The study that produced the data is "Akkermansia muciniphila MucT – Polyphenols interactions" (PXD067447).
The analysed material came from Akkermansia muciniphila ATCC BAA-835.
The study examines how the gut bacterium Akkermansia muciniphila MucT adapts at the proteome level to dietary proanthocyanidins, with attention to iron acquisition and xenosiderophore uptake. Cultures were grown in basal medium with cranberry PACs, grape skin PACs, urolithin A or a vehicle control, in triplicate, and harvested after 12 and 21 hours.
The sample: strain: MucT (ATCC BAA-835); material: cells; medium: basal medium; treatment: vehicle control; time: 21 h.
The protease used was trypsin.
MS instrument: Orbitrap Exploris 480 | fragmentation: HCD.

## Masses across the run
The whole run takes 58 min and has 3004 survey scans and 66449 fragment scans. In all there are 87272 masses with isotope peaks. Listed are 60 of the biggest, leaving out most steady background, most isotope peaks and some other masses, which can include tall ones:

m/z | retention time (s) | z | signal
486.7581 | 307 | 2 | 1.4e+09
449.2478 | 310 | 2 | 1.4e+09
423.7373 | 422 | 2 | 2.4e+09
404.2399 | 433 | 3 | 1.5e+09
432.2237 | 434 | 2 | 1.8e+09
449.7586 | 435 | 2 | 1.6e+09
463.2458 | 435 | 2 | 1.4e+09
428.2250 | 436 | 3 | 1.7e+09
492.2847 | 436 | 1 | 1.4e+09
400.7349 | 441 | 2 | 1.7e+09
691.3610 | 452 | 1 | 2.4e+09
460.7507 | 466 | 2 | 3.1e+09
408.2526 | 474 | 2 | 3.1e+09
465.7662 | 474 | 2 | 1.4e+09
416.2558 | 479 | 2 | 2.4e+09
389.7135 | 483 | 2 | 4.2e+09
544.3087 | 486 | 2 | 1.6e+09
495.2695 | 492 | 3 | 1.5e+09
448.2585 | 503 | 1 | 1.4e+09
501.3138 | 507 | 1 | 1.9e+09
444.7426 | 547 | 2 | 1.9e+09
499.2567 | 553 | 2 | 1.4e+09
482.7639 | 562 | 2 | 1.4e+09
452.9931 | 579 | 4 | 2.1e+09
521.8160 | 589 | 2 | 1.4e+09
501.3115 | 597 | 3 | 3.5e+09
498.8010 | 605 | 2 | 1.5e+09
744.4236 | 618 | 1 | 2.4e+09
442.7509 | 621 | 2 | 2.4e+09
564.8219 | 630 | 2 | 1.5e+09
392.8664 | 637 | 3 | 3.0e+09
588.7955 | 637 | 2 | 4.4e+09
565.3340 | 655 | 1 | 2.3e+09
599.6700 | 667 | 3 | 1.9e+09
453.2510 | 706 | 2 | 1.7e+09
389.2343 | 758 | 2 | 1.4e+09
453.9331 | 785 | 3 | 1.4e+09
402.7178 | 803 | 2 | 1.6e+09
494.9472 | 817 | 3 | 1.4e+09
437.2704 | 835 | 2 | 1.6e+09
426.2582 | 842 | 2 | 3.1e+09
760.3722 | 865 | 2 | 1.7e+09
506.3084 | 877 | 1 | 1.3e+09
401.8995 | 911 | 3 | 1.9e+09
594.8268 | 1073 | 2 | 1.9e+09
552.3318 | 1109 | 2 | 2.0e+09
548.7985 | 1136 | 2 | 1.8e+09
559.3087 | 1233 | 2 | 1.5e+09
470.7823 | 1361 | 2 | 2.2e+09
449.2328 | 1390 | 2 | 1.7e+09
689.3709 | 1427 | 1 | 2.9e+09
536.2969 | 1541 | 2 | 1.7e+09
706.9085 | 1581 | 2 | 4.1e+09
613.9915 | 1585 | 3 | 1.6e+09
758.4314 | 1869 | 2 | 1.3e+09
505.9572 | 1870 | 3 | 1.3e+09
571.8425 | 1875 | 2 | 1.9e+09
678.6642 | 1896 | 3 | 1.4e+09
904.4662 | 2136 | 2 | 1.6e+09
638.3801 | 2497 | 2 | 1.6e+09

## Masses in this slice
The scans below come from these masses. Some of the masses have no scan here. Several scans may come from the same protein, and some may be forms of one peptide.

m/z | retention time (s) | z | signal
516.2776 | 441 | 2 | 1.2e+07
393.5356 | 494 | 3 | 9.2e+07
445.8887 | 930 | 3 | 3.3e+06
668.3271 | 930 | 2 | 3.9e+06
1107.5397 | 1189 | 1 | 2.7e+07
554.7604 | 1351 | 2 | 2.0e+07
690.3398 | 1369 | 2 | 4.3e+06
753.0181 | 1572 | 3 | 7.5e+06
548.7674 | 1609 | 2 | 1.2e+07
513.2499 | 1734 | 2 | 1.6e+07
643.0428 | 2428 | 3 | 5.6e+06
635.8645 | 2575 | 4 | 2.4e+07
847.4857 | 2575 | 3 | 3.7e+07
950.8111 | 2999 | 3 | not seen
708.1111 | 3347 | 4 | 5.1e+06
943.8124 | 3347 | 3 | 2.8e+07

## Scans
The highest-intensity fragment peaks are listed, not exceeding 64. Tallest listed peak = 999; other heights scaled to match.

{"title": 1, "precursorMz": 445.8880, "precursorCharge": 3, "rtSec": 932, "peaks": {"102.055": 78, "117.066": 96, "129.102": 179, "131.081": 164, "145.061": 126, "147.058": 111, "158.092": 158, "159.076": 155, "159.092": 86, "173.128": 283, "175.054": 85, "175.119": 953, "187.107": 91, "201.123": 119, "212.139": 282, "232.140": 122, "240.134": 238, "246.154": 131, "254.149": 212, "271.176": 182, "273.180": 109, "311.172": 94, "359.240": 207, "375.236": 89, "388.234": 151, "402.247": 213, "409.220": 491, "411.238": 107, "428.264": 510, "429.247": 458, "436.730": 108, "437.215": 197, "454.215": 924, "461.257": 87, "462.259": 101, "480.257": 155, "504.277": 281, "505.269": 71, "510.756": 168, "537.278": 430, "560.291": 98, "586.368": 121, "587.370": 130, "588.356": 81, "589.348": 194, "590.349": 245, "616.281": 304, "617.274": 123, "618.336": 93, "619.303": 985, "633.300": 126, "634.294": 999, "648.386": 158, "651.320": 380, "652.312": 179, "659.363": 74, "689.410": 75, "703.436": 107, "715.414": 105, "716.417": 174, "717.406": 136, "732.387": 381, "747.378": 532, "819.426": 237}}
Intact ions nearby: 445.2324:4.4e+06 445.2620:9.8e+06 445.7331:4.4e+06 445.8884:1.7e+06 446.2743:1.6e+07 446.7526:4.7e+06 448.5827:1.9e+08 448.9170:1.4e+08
Top candidate: ESVLPSSC(pam)MRR - about even
Source protein: Transketolase (Amuc_0530, B2UNZ8), if the peptide is right
Marked peaks: 102.055 = a1 | 158.092 = y1-NH3 | 175.119 = y1 | 454.215 = y7²⁺ | 462.259 = y3 | 510.756 = y8²⁺ | 560.291 = y9²⁺

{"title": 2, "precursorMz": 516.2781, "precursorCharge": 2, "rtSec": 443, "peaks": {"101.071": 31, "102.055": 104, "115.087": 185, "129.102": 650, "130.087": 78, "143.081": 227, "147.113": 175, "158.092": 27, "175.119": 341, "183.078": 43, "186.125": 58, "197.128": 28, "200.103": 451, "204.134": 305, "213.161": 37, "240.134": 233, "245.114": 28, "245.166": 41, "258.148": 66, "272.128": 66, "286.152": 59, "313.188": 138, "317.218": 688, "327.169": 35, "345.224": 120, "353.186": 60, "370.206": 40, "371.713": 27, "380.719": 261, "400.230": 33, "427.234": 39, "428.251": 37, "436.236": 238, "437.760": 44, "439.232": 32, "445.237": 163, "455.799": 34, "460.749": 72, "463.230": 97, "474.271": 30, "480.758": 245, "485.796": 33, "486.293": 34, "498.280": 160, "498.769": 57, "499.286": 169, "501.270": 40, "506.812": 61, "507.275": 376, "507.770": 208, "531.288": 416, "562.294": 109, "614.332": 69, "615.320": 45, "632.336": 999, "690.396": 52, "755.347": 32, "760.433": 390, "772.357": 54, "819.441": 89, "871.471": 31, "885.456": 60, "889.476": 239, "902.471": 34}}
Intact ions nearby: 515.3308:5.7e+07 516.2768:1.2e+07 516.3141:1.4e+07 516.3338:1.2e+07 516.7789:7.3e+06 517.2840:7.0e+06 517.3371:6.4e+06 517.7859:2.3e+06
Top candidate: AAEKTGEGIR - almost certain
Source protein: Transketolase (Amuc_0530, B2UNZ8)
Marked peaks: 102.055 = E immonium | 115.087 = a2 | 143.081 = b2 | 158.092 = y1-NH3 | 175.119 = y1 | 272.128 = b3 | 345.224 = y3 | 371.713 = y7-H2O²⁺ | 380.719 = y7²⁺ | 436.236 = y8-H2O²⁺ | 445.237 = y8²⁺ | 474.271 = y4 | 480.758 = y9²⁺ | 501.270 = b5 | 507.275 = p-H2O²⁺ | 507.770 = p-NH3²⁺ | 531.288 = y5 | 614.332 = y6-H2O | 632.336 = y6 | 760.433 = y7 | 871.471 = y8-H2O | 889.476 = y8

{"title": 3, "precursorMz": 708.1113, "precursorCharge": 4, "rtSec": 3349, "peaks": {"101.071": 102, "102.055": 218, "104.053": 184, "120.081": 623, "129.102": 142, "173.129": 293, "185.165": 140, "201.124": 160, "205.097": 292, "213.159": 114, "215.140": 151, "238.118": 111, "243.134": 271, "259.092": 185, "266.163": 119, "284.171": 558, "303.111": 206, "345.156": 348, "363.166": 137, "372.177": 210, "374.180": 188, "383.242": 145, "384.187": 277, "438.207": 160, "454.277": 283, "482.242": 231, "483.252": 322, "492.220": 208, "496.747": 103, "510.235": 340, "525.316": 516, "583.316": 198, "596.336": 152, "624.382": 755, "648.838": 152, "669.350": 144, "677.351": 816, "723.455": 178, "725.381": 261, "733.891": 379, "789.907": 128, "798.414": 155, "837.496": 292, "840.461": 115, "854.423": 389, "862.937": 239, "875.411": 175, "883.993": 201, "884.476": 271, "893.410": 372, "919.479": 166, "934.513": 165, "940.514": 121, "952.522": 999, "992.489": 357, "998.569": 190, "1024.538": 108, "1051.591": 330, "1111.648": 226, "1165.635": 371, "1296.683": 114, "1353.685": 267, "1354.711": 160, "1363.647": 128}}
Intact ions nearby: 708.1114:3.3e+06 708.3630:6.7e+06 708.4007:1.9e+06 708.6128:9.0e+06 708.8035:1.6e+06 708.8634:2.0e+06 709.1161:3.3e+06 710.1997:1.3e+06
Top candidate: FGFSAPGTQVLEELGMNVDNVVAAVHK - almost certain
Source protein: Transketolase (Amuc_0530, B2UNZ8)
Marked peaks: 101.071 = Q immonium | 102.055 = E immonium | 104.053 = M immonium | 120.081 = F immonium | 129.102 = y1-H2O | 185.165 = int. VL-CO | 205.097 = b2 | 213.159 = int. VL | 215.140 = int. LE-CO | 243.134 = int. LE | 259.092 = int. EE | 266.163 = y2-H2O | 284.171 = y2 | 303.111 = int. GMN | 363.166 = int. GFSA | 372.177 = int. LEE | 383.242 = y3 | 384.187 = int. PGTQ | 454.277 = y4 | 482.242 = a5 | 492.220 = b5-H2O | 510.235 = b5 | 525.316 = y5 | 583.316 = y11²⁺ | 596.336 = int. PGTQVL | 624.382 = y6 | 648.838 = y12²⁺ | 677.351 = y13²⁺ | 723.455 = y7 | 725.381 = y14-NH3²⁺ | 733.891 = y14²⁺ | 789.907 = y15-NH3²⁺ | 798.414 = y15²⁺ | 837.496 = y8 | 854.423 = y16-NH3²⁺ | 862.937 = y16²⁺ | 875.411 = b9-H2O | 893.410 = b9 | 919.479 = y17²⁺ | 934.513 = y9-H2O | 952.522 = y9 | 992.489 = b10 | 1024.538 = y19-NH3²⁺ | 1051.591 = y10 | 1165.635 = y11 | 1296.683 = y12 | 1353.685 = y13 | 1363.647 = b13

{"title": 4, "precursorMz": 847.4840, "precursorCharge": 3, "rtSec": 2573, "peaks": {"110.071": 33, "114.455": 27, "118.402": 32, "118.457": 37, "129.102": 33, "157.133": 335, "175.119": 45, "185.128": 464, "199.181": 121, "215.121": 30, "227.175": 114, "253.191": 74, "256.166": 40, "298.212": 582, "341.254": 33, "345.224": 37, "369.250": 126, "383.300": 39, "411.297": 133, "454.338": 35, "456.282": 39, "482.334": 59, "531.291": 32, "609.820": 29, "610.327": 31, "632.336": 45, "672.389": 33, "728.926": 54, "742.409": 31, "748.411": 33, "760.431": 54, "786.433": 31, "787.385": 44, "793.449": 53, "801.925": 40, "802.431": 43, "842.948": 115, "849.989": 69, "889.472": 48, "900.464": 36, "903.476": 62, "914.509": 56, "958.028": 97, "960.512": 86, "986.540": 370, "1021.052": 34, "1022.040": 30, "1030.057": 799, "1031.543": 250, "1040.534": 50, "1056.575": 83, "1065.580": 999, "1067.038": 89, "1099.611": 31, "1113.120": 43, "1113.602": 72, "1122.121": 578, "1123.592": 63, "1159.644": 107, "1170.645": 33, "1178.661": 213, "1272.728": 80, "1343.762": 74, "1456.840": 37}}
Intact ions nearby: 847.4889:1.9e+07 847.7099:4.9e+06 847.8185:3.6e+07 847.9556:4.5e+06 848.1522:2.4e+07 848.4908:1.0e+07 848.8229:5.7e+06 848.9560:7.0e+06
Relative to scan 2, this peptide measures about 1508.89 Da heavier. Shared peaks include scan 2's y1, y3, y5, y6, y7 and y8.
Top candidate: AIILASGSELELALKAAEKTGEGIR - almost certain
Source protein: Transketolase (Amuc_0530, B2UNZ8)
Marked peaks: 157.133 = a2 | 175.119 = y1 | 185.128 = b2 | 199.181 = int. II-CO | 227.175 = int. II | 298.212 = b3 | 345.224 = y3 | 383.300 = a4 | 411.297 = b4 | 454.338 = a5 | 482.334 = b5 | 531.291 = y5 | 632.336 = y6 | 672.389 = y13²⁺ | 728.926 = y14²⁺ | 748.411 = y22³⁺ | 760.431 = y7 | 793.449 = y15²⁺ | 849.989 = y16²⁺ | 889.472 = y8 | 914.509 = y17²⁺ | 958.028 = y18²⁺ | 960.512 = y9 | 986.540 = y19²⁺ | 1021.052 = y20-H2O²⁺ | 1030.057 = y20²⁺ | 1031.543 = y10 | 1056.575 = y21-H2O²⁺ | 1065.580 = y21²⁺ | 1113.120 = y22-H2O²⁺ | 1113.602 = y22-NH3²⁺ | 1122.121 = y22²⁺ | 1159.644 = y11 | 1178.661 = y23²⁺ | 1272.728 = y12 | 1343.762 = y13 | 1456.840 = y14

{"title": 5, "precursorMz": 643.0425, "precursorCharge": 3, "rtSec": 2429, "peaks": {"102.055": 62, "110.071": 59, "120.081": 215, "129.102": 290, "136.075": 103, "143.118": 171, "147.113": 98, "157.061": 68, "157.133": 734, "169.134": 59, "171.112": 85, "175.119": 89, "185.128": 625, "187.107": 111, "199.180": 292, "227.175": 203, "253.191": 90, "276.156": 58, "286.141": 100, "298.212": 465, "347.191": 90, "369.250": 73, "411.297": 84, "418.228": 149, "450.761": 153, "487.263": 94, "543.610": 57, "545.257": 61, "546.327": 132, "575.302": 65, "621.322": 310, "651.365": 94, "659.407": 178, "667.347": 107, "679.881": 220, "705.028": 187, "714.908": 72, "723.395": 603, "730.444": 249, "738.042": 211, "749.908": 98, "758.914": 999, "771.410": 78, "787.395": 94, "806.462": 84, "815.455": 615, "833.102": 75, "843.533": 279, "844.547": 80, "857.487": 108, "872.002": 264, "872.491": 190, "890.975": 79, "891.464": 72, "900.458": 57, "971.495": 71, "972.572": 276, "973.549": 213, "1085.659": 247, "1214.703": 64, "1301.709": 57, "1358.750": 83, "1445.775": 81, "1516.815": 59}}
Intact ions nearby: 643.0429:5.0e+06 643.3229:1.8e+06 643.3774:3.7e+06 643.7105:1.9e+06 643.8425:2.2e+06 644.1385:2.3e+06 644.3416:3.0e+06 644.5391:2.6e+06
Against scan 4, this peptide measures about 613.32 Da lighter. The peaks in common include that scan's b2, b3 and b4. Moved by the same mass: scan 4's y9 to 347.191 (y3 here), y10 to 418.228 (y4 here), y11 to 546.327 (y5 here), y12 to 659.407 (y6 here), y13 to 730.444 (y7 here).
Top candidate: AIILASGSELELALKAAEK - almost certain
Source protein: Transketolase (Amuc_0530, B2UNZ8)
Marked peaks: 102.055 = E immonium | 129.102 = y1-H2O | 147.113 = y1 | 157.133 = a2 | 185.128 = b2 | 199.180 = int. II-CO | 227.175 = int. II | 276.156 = y2 | 298.212 = b3 | 347.191 = y3 | 411.297 = b4 | 418.228 = y4 | 546.327 = y5 | 651.365 = y12²⁺ | 659.407 = y6 | 679.881 = y13²⁺ | 723.395 = y14²⁺ | 730.444 = y7 | 749.908 = y15-H2O²⁺ | 758.914 = y15²⁺ | 806.462 = y16-H2O²⁺ | 815.455 = y16²⁺ | 843.533 = y8 | 872.002 = y17²⁺ | 972.572 = y9 | 1085.659 = y10 | 1214.703 = y11 | 1301.709 = y12 | 1358.750 = y13 | 1445.775 = y14 | 1516.815 = y15

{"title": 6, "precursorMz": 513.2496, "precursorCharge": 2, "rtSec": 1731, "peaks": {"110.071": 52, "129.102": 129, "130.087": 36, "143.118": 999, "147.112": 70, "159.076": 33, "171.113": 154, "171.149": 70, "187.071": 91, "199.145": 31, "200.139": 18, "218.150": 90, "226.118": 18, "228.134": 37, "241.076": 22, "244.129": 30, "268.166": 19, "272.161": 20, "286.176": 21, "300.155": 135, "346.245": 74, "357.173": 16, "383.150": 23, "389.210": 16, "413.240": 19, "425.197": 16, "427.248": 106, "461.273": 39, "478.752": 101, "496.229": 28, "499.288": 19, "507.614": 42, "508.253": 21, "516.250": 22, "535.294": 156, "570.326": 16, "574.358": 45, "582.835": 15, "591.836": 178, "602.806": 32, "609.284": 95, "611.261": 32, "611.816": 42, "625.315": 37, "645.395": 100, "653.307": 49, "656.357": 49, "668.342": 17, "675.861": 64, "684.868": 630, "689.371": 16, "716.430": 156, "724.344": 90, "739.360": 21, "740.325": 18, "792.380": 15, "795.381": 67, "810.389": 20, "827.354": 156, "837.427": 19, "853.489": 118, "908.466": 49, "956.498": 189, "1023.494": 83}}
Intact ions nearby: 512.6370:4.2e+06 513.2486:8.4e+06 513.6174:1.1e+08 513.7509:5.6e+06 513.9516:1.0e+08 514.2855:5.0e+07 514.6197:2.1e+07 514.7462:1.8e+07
Top candidate: VVSMPSFCR - highly likely
Source protein: Transketolase (Amuc_0530, B2UNZ8)
Marked peaks: 171.149 = a2 | 199.145 = b2 | 268.166 = b3-H2O | 286.176 = b3 | 425.197 = y3 | 609.284 = y5 | 740.325 = y6 | 827.354 = y7
Looks chimeric with: GIGEILCHAAIDKAK, charge 3, m/z 513.62; its peaks: 147.112 = y1 | 171.113 = b2 | 218.150 = y2 | 228.134 = b3 | 346.245 = y3 | 461.273 = y4 | 574.358 = y5 | 645.395 = y6 | 716.430 = y7 | 853.489 = y8 | 956.498 = y9

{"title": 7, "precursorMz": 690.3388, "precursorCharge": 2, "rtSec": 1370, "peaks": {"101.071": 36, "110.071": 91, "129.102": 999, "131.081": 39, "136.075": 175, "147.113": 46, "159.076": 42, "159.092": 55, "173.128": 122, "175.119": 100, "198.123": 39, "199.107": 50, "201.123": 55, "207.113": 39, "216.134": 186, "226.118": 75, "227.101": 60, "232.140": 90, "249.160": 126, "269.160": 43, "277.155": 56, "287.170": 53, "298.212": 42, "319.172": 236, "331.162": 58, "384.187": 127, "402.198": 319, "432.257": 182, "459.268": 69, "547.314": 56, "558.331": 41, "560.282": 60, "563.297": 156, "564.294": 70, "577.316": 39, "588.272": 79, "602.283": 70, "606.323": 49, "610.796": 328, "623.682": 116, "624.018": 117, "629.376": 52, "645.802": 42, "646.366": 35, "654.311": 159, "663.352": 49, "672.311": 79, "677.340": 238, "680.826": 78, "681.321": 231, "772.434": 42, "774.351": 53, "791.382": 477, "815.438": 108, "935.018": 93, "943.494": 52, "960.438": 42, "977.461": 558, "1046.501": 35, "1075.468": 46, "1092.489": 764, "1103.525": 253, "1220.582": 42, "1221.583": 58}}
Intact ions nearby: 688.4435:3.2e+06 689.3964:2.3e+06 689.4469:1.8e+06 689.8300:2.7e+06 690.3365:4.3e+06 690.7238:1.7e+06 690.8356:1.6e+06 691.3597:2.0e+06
Top candidate: YLGCQGEAVGINR - highly likely
Source protein: Transketolase (Amuc_0530, B2UNZ8)
Marked peaks: 101.071 = Q immonium | 136.075 = Y immonium | 175.119 = y1 | 249.160 = a2 | 277.155 = b2 | 459.268 = y4 | 558.331 = y5 | 629.376 = y6 | 815.438 = y8 | 943.494 = y9 | 1046.501 = y10 | 1103.525 = y11
Looks chimeric with: ASKDWNNMLSGR, charge 2, m/z 689.83; its peaks: 159.076 = b2 | 232.140 = y2 | 287.170 = b3 | 319.172 = y3 | 402.198 = b4 | 432.257 = y4 | 563.297 = y5 | 677.340 = y6 | 791.382 = y7 | 977.461 = y8 | 1092.489 = y9 | 1220.582 = y10

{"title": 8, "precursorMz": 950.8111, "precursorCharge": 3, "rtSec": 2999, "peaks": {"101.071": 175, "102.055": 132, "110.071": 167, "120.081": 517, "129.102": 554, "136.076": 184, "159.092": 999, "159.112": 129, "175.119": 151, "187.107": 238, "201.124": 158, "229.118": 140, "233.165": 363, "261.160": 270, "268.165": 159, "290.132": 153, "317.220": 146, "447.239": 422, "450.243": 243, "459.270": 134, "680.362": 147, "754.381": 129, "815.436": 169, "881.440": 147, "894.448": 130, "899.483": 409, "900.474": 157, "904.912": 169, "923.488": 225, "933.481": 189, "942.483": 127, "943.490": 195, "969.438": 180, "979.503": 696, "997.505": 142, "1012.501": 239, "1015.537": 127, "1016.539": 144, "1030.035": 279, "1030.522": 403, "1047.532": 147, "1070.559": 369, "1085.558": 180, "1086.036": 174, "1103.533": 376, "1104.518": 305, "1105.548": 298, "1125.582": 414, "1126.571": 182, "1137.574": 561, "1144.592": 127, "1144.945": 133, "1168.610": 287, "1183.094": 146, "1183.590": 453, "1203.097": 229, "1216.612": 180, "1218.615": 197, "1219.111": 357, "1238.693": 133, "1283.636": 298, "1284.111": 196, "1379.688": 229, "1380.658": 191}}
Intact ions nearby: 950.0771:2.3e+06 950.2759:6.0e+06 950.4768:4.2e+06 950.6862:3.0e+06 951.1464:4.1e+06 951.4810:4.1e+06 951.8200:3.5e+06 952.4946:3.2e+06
Relative to scan 7, this peptide measures about 1470.75 Da heavier. Recurring here: scan 7's y1, y4, y8, y9 and y11.
Top candidate: VSVEAGVTDLWWKYLGCQGEAVGINR - highly likely
Source protein: Transketolase (Amuc_0530, B2UNZ8)
Marked peaks: 101.071 = Q immonium | 102.055 = E immonium | 136.076 = Y immonium | 159.092 = W immonium | 159.112 = a2 | 175.119 = y1 | 187.107 = b2 | 268.165 = b3-H2O | 459.270 = y4 | 754.381 = y14²⁺ | 815.436 = y8 | 894.448 = b16-NH3²⁺ | 943.490 = y9 | 1103.533 = y11 | 1183.094 = y21²⁺ | 1216.612 = y12 | 1218.615 = y22²⁺ | 1219.111 = y22²⁺ iso1 | 1379.688 = y13

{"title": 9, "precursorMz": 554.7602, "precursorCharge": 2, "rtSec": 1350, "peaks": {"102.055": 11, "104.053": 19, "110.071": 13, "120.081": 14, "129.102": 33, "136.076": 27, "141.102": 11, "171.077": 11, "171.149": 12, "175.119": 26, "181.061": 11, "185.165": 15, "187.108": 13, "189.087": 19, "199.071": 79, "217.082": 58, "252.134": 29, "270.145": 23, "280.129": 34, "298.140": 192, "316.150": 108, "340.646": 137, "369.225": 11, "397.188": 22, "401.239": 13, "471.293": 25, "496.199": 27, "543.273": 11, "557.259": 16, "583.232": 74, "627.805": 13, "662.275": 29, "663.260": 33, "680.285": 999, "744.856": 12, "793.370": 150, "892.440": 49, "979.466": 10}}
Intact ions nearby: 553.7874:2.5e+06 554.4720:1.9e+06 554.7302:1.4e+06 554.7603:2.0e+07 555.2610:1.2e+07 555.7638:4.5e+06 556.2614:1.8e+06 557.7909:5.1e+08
Top candidate: ESVLPSSCMR - almost certain
Source protein: Transketolase (Amuc_0530, B2UNZ8)
Marked peaks: 102.055 = a1 | 104.053 = M immonium | 175.119 = y1 | 187.108 = int. SV | 189.087 = a2 | 199.071 = b2-H2O | 217.082 = b2 | 298.140 = b3-H2O | 316.150 = b3 | 340.646 = y6²⁺ | 397.188 = y7²⁺ | 496.199 = y4 | 583.232 = y5 | 662.275 = y6-H2O | 663.260 = y6-NH3 | 680.285 = y6 | 793.370 = y7 | 892.440 = y8 | 979.466 = y9

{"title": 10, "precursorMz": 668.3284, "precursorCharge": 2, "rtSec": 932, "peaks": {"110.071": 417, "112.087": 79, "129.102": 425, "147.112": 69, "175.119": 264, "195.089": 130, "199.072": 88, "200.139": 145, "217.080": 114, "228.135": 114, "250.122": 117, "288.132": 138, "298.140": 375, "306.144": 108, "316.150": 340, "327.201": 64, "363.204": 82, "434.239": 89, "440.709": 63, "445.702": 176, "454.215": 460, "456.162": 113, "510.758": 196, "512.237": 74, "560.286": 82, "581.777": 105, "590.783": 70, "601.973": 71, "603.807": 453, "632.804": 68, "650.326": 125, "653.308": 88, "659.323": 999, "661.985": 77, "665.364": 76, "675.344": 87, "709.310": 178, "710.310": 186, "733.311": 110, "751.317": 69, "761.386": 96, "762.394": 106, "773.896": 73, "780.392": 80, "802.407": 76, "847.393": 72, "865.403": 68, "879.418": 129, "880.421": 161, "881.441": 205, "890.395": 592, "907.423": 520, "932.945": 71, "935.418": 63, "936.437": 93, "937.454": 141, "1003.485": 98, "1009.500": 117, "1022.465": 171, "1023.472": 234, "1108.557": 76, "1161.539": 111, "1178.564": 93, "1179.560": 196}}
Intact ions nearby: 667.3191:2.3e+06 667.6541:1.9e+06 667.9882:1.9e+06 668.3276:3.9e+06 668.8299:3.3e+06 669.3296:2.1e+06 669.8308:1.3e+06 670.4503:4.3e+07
Relative to scan 9, this peptide measures about 227.14 Da heavier. Shared peaks include scan 9's b2, b3 and y1. Moved by the same mass, divided by the ion's charge: scan 9's y6 to 907.423 (y7 here), y6²⁺ to 454.215 (y7²⁺ here), y7²⁺ to 510.758 (y8²⁺ here).
Top candidate: ESVLPSSC(pam)MRR - more likely than not
Source protein: Transketolase (Amuc_0530, B2UNZ8), if the peptide is right
Marked peaks: 112.087 = R-NH3 immonium | 175.119 = y1 | 199.072 = b2-H2O | 217.080 = b2 | 298.140 = b3-H2O | 316.150 = b3 | 445.702 = y7-NH3²⁺ | 454.215 = y7²⁺ | 510.758 = y8²⁺ | 560.286 = y9²⁺ | 603.807 = y10²⁺ | 659.323 = p-H2O²⁺ | 733.311 = int. PSSC(pam)MR | 890.395 = y7-NH3 | 907.423 = y7 | 1003.485 = y8-NH3 | 1161.539 = b10

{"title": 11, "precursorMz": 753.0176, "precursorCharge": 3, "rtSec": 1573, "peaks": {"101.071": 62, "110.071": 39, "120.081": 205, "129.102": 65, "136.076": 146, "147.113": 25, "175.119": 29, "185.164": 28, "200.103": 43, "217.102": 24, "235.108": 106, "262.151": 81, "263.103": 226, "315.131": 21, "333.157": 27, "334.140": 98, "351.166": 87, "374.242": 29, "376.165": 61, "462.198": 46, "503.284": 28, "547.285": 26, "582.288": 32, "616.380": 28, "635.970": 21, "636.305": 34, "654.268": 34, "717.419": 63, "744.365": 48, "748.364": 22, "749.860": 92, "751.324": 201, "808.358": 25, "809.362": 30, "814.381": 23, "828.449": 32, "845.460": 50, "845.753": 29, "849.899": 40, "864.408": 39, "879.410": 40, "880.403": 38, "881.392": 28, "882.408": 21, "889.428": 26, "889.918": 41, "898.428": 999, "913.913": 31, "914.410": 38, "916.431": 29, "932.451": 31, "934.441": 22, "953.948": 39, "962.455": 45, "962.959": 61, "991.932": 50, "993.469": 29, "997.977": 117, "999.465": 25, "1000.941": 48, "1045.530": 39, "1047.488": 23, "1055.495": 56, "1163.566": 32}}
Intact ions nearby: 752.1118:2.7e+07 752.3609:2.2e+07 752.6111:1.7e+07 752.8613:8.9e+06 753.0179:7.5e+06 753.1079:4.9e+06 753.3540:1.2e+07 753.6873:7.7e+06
Top candidate: FDAQPAEYRESVLPSSC(pam)MR - more likely than not
Source protein: Transketolase (Amuc_0530, B2UNZ8), if the peptide is right
Marked peaks: 101.071 = Q immonium | 120.081 = F immonium | 136.076 = Y immonium | 175.119 = y1 | 200.103 = int. AQ | 235.108 = a2 | 263.103 = b2 | 315.131 = int. DAQ | 334.140 = b3 | 376.165 = y6²⁺ | 462.198 = b4 | 654.268 = y5 | 749.860 = y12²⁺ | 751.324 = y6 | 814.381 = y13²⁺ | 849.899 = y14²⁺ | 864.408 = y7 | 889.428 = b16²⁺ | 889.918 = y15-NH3²⁺ | 898.428 = y15²⁺ | 953.948 = y16-NH3²⁺ | 962.455 = y16²⁺ | 962.959 = y16²⁺ iso1 | 997.977 = y17²⁺ | 1055.495 = y18²⁺

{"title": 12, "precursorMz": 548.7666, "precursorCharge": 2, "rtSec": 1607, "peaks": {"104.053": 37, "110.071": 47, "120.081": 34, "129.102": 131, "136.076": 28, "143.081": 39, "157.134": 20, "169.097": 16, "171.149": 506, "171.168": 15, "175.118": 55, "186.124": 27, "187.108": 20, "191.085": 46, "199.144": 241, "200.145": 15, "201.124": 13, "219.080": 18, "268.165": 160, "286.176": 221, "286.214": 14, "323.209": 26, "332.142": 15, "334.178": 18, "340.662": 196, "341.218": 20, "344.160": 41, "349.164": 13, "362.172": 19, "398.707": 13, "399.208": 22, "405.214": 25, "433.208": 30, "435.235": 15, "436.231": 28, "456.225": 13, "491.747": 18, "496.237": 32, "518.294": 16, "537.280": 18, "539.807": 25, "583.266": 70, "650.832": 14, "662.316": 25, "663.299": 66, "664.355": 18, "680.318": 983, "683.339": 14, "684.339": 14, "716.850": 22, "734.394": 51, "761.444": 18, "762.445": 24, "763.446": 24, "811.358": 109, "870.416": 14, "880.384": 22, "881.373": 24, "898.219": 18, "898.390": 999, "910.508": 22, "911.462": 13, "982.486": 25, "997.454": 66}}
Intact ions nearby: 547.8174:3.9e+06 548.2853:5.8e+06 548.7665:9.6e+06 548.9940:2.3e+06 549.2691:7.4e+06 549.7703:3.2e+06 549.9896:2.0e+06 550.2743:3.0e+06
Against scan 6, this peptide measures about 71.03 Da heavier. The peaks in common include that scan's b2 and b3. Moved by the same mass: scan 6's y3 to 496.237, y5 to 680.318, y6 to 811.358, y7 to 898.390.
Top candidate: VVSMPSFC(pam)R - highly likely
Source protein: Transketolase (Amuc_0530, B2UNZ8)
Marked peaks: 104.053 = M immonium | 120.081 = F immonium | 169.097 = int. VS-H2O | 171.149 = a2 | 175.118 = y1 | 187.108 = int. VS | 191.085 = int. SM-CO | 199.144 = b2 | 200.145 = b2 iso1 | 219.080 = int. SM | 268.165 = b3-H2O | 286.176 = b3 | 332.142 = y2-NH3 | 340.662 = y5²⁺ | 349.164 = y2 | 399.208 = b4-H2O | 496.237 = y3 | 583.266 = y4 | 680.318 = y5 | 811.358 = y6 | 880.384 = y7-H2O | 898.390 = y7 | 997.454 = y8

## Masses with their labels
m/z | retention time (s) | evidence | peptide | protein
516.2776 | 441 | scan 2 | AAEKTGEGIR | Transketolase (B2UNZ8)
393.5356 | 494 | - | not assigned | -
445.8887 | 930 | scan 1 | ESVLPSSC(pam)MRR (uncertain) | Transketolase (B2UNZ8), if the peptide is right
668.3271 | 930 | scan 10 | ESVLPSSC(pam)MRR (uncertain) | Transketolase (B2UNZ8), if the peptide is right
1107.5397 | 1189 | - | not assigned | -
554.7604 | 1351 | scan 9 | ESVLPSSCMR | Transketolase (B2UNZ8)
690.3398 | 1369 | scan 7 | YLGCQGEAVGINR | Transketolase (B2UNZ8)
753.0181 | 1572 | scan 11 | FDAQPAEYRESVLPSSC(pam)MR (uncertain) | Transketolase (B2UNZ8), if the peptide is right
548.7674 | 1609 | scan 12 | VVSMPSFC(pam)R | Transketolase (B2UNZ8)
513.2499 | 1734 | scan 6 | VVSMPSFCR | Transketolase (B2UNZ8)
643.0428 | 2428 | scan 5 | AIILASGSELELALKAAEK | Transketolase (B2UNZ8)
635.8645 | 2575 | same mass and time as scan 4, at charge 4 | AIILASGSELELALKAAEKTGEGIR | Transketolase (B2UNZ8)
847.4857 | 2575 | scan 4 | AIILASGSELELALKAAEKTGEGIR | Transketolase (B2UNZ8)
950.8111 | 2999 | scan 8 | VSVEAGVTDLWWKYLGCQGEAVGINR | Transketolase (B2UNZ8)
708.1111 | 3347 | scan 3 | FGFSAPGTQVLEELGMNVDNVVAAVHK | Transketolase (B2UNZ8)
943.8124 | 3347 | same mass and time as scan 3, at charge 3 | FGFSAPGTQVLEELGMNVDNVVAAVHK | Transketolase (B2UNZ8)

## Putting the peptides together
- Scans 2, 3, 4, 5, 6, 7, 8, 9 and 12: 8 peptides of Transketolase (Amuc_0530, B2UNZ8). These scans cover residues 567-600, 610-619 and 621-673 of its 677 residues. Scans 1, 10 and 11 may belong here too.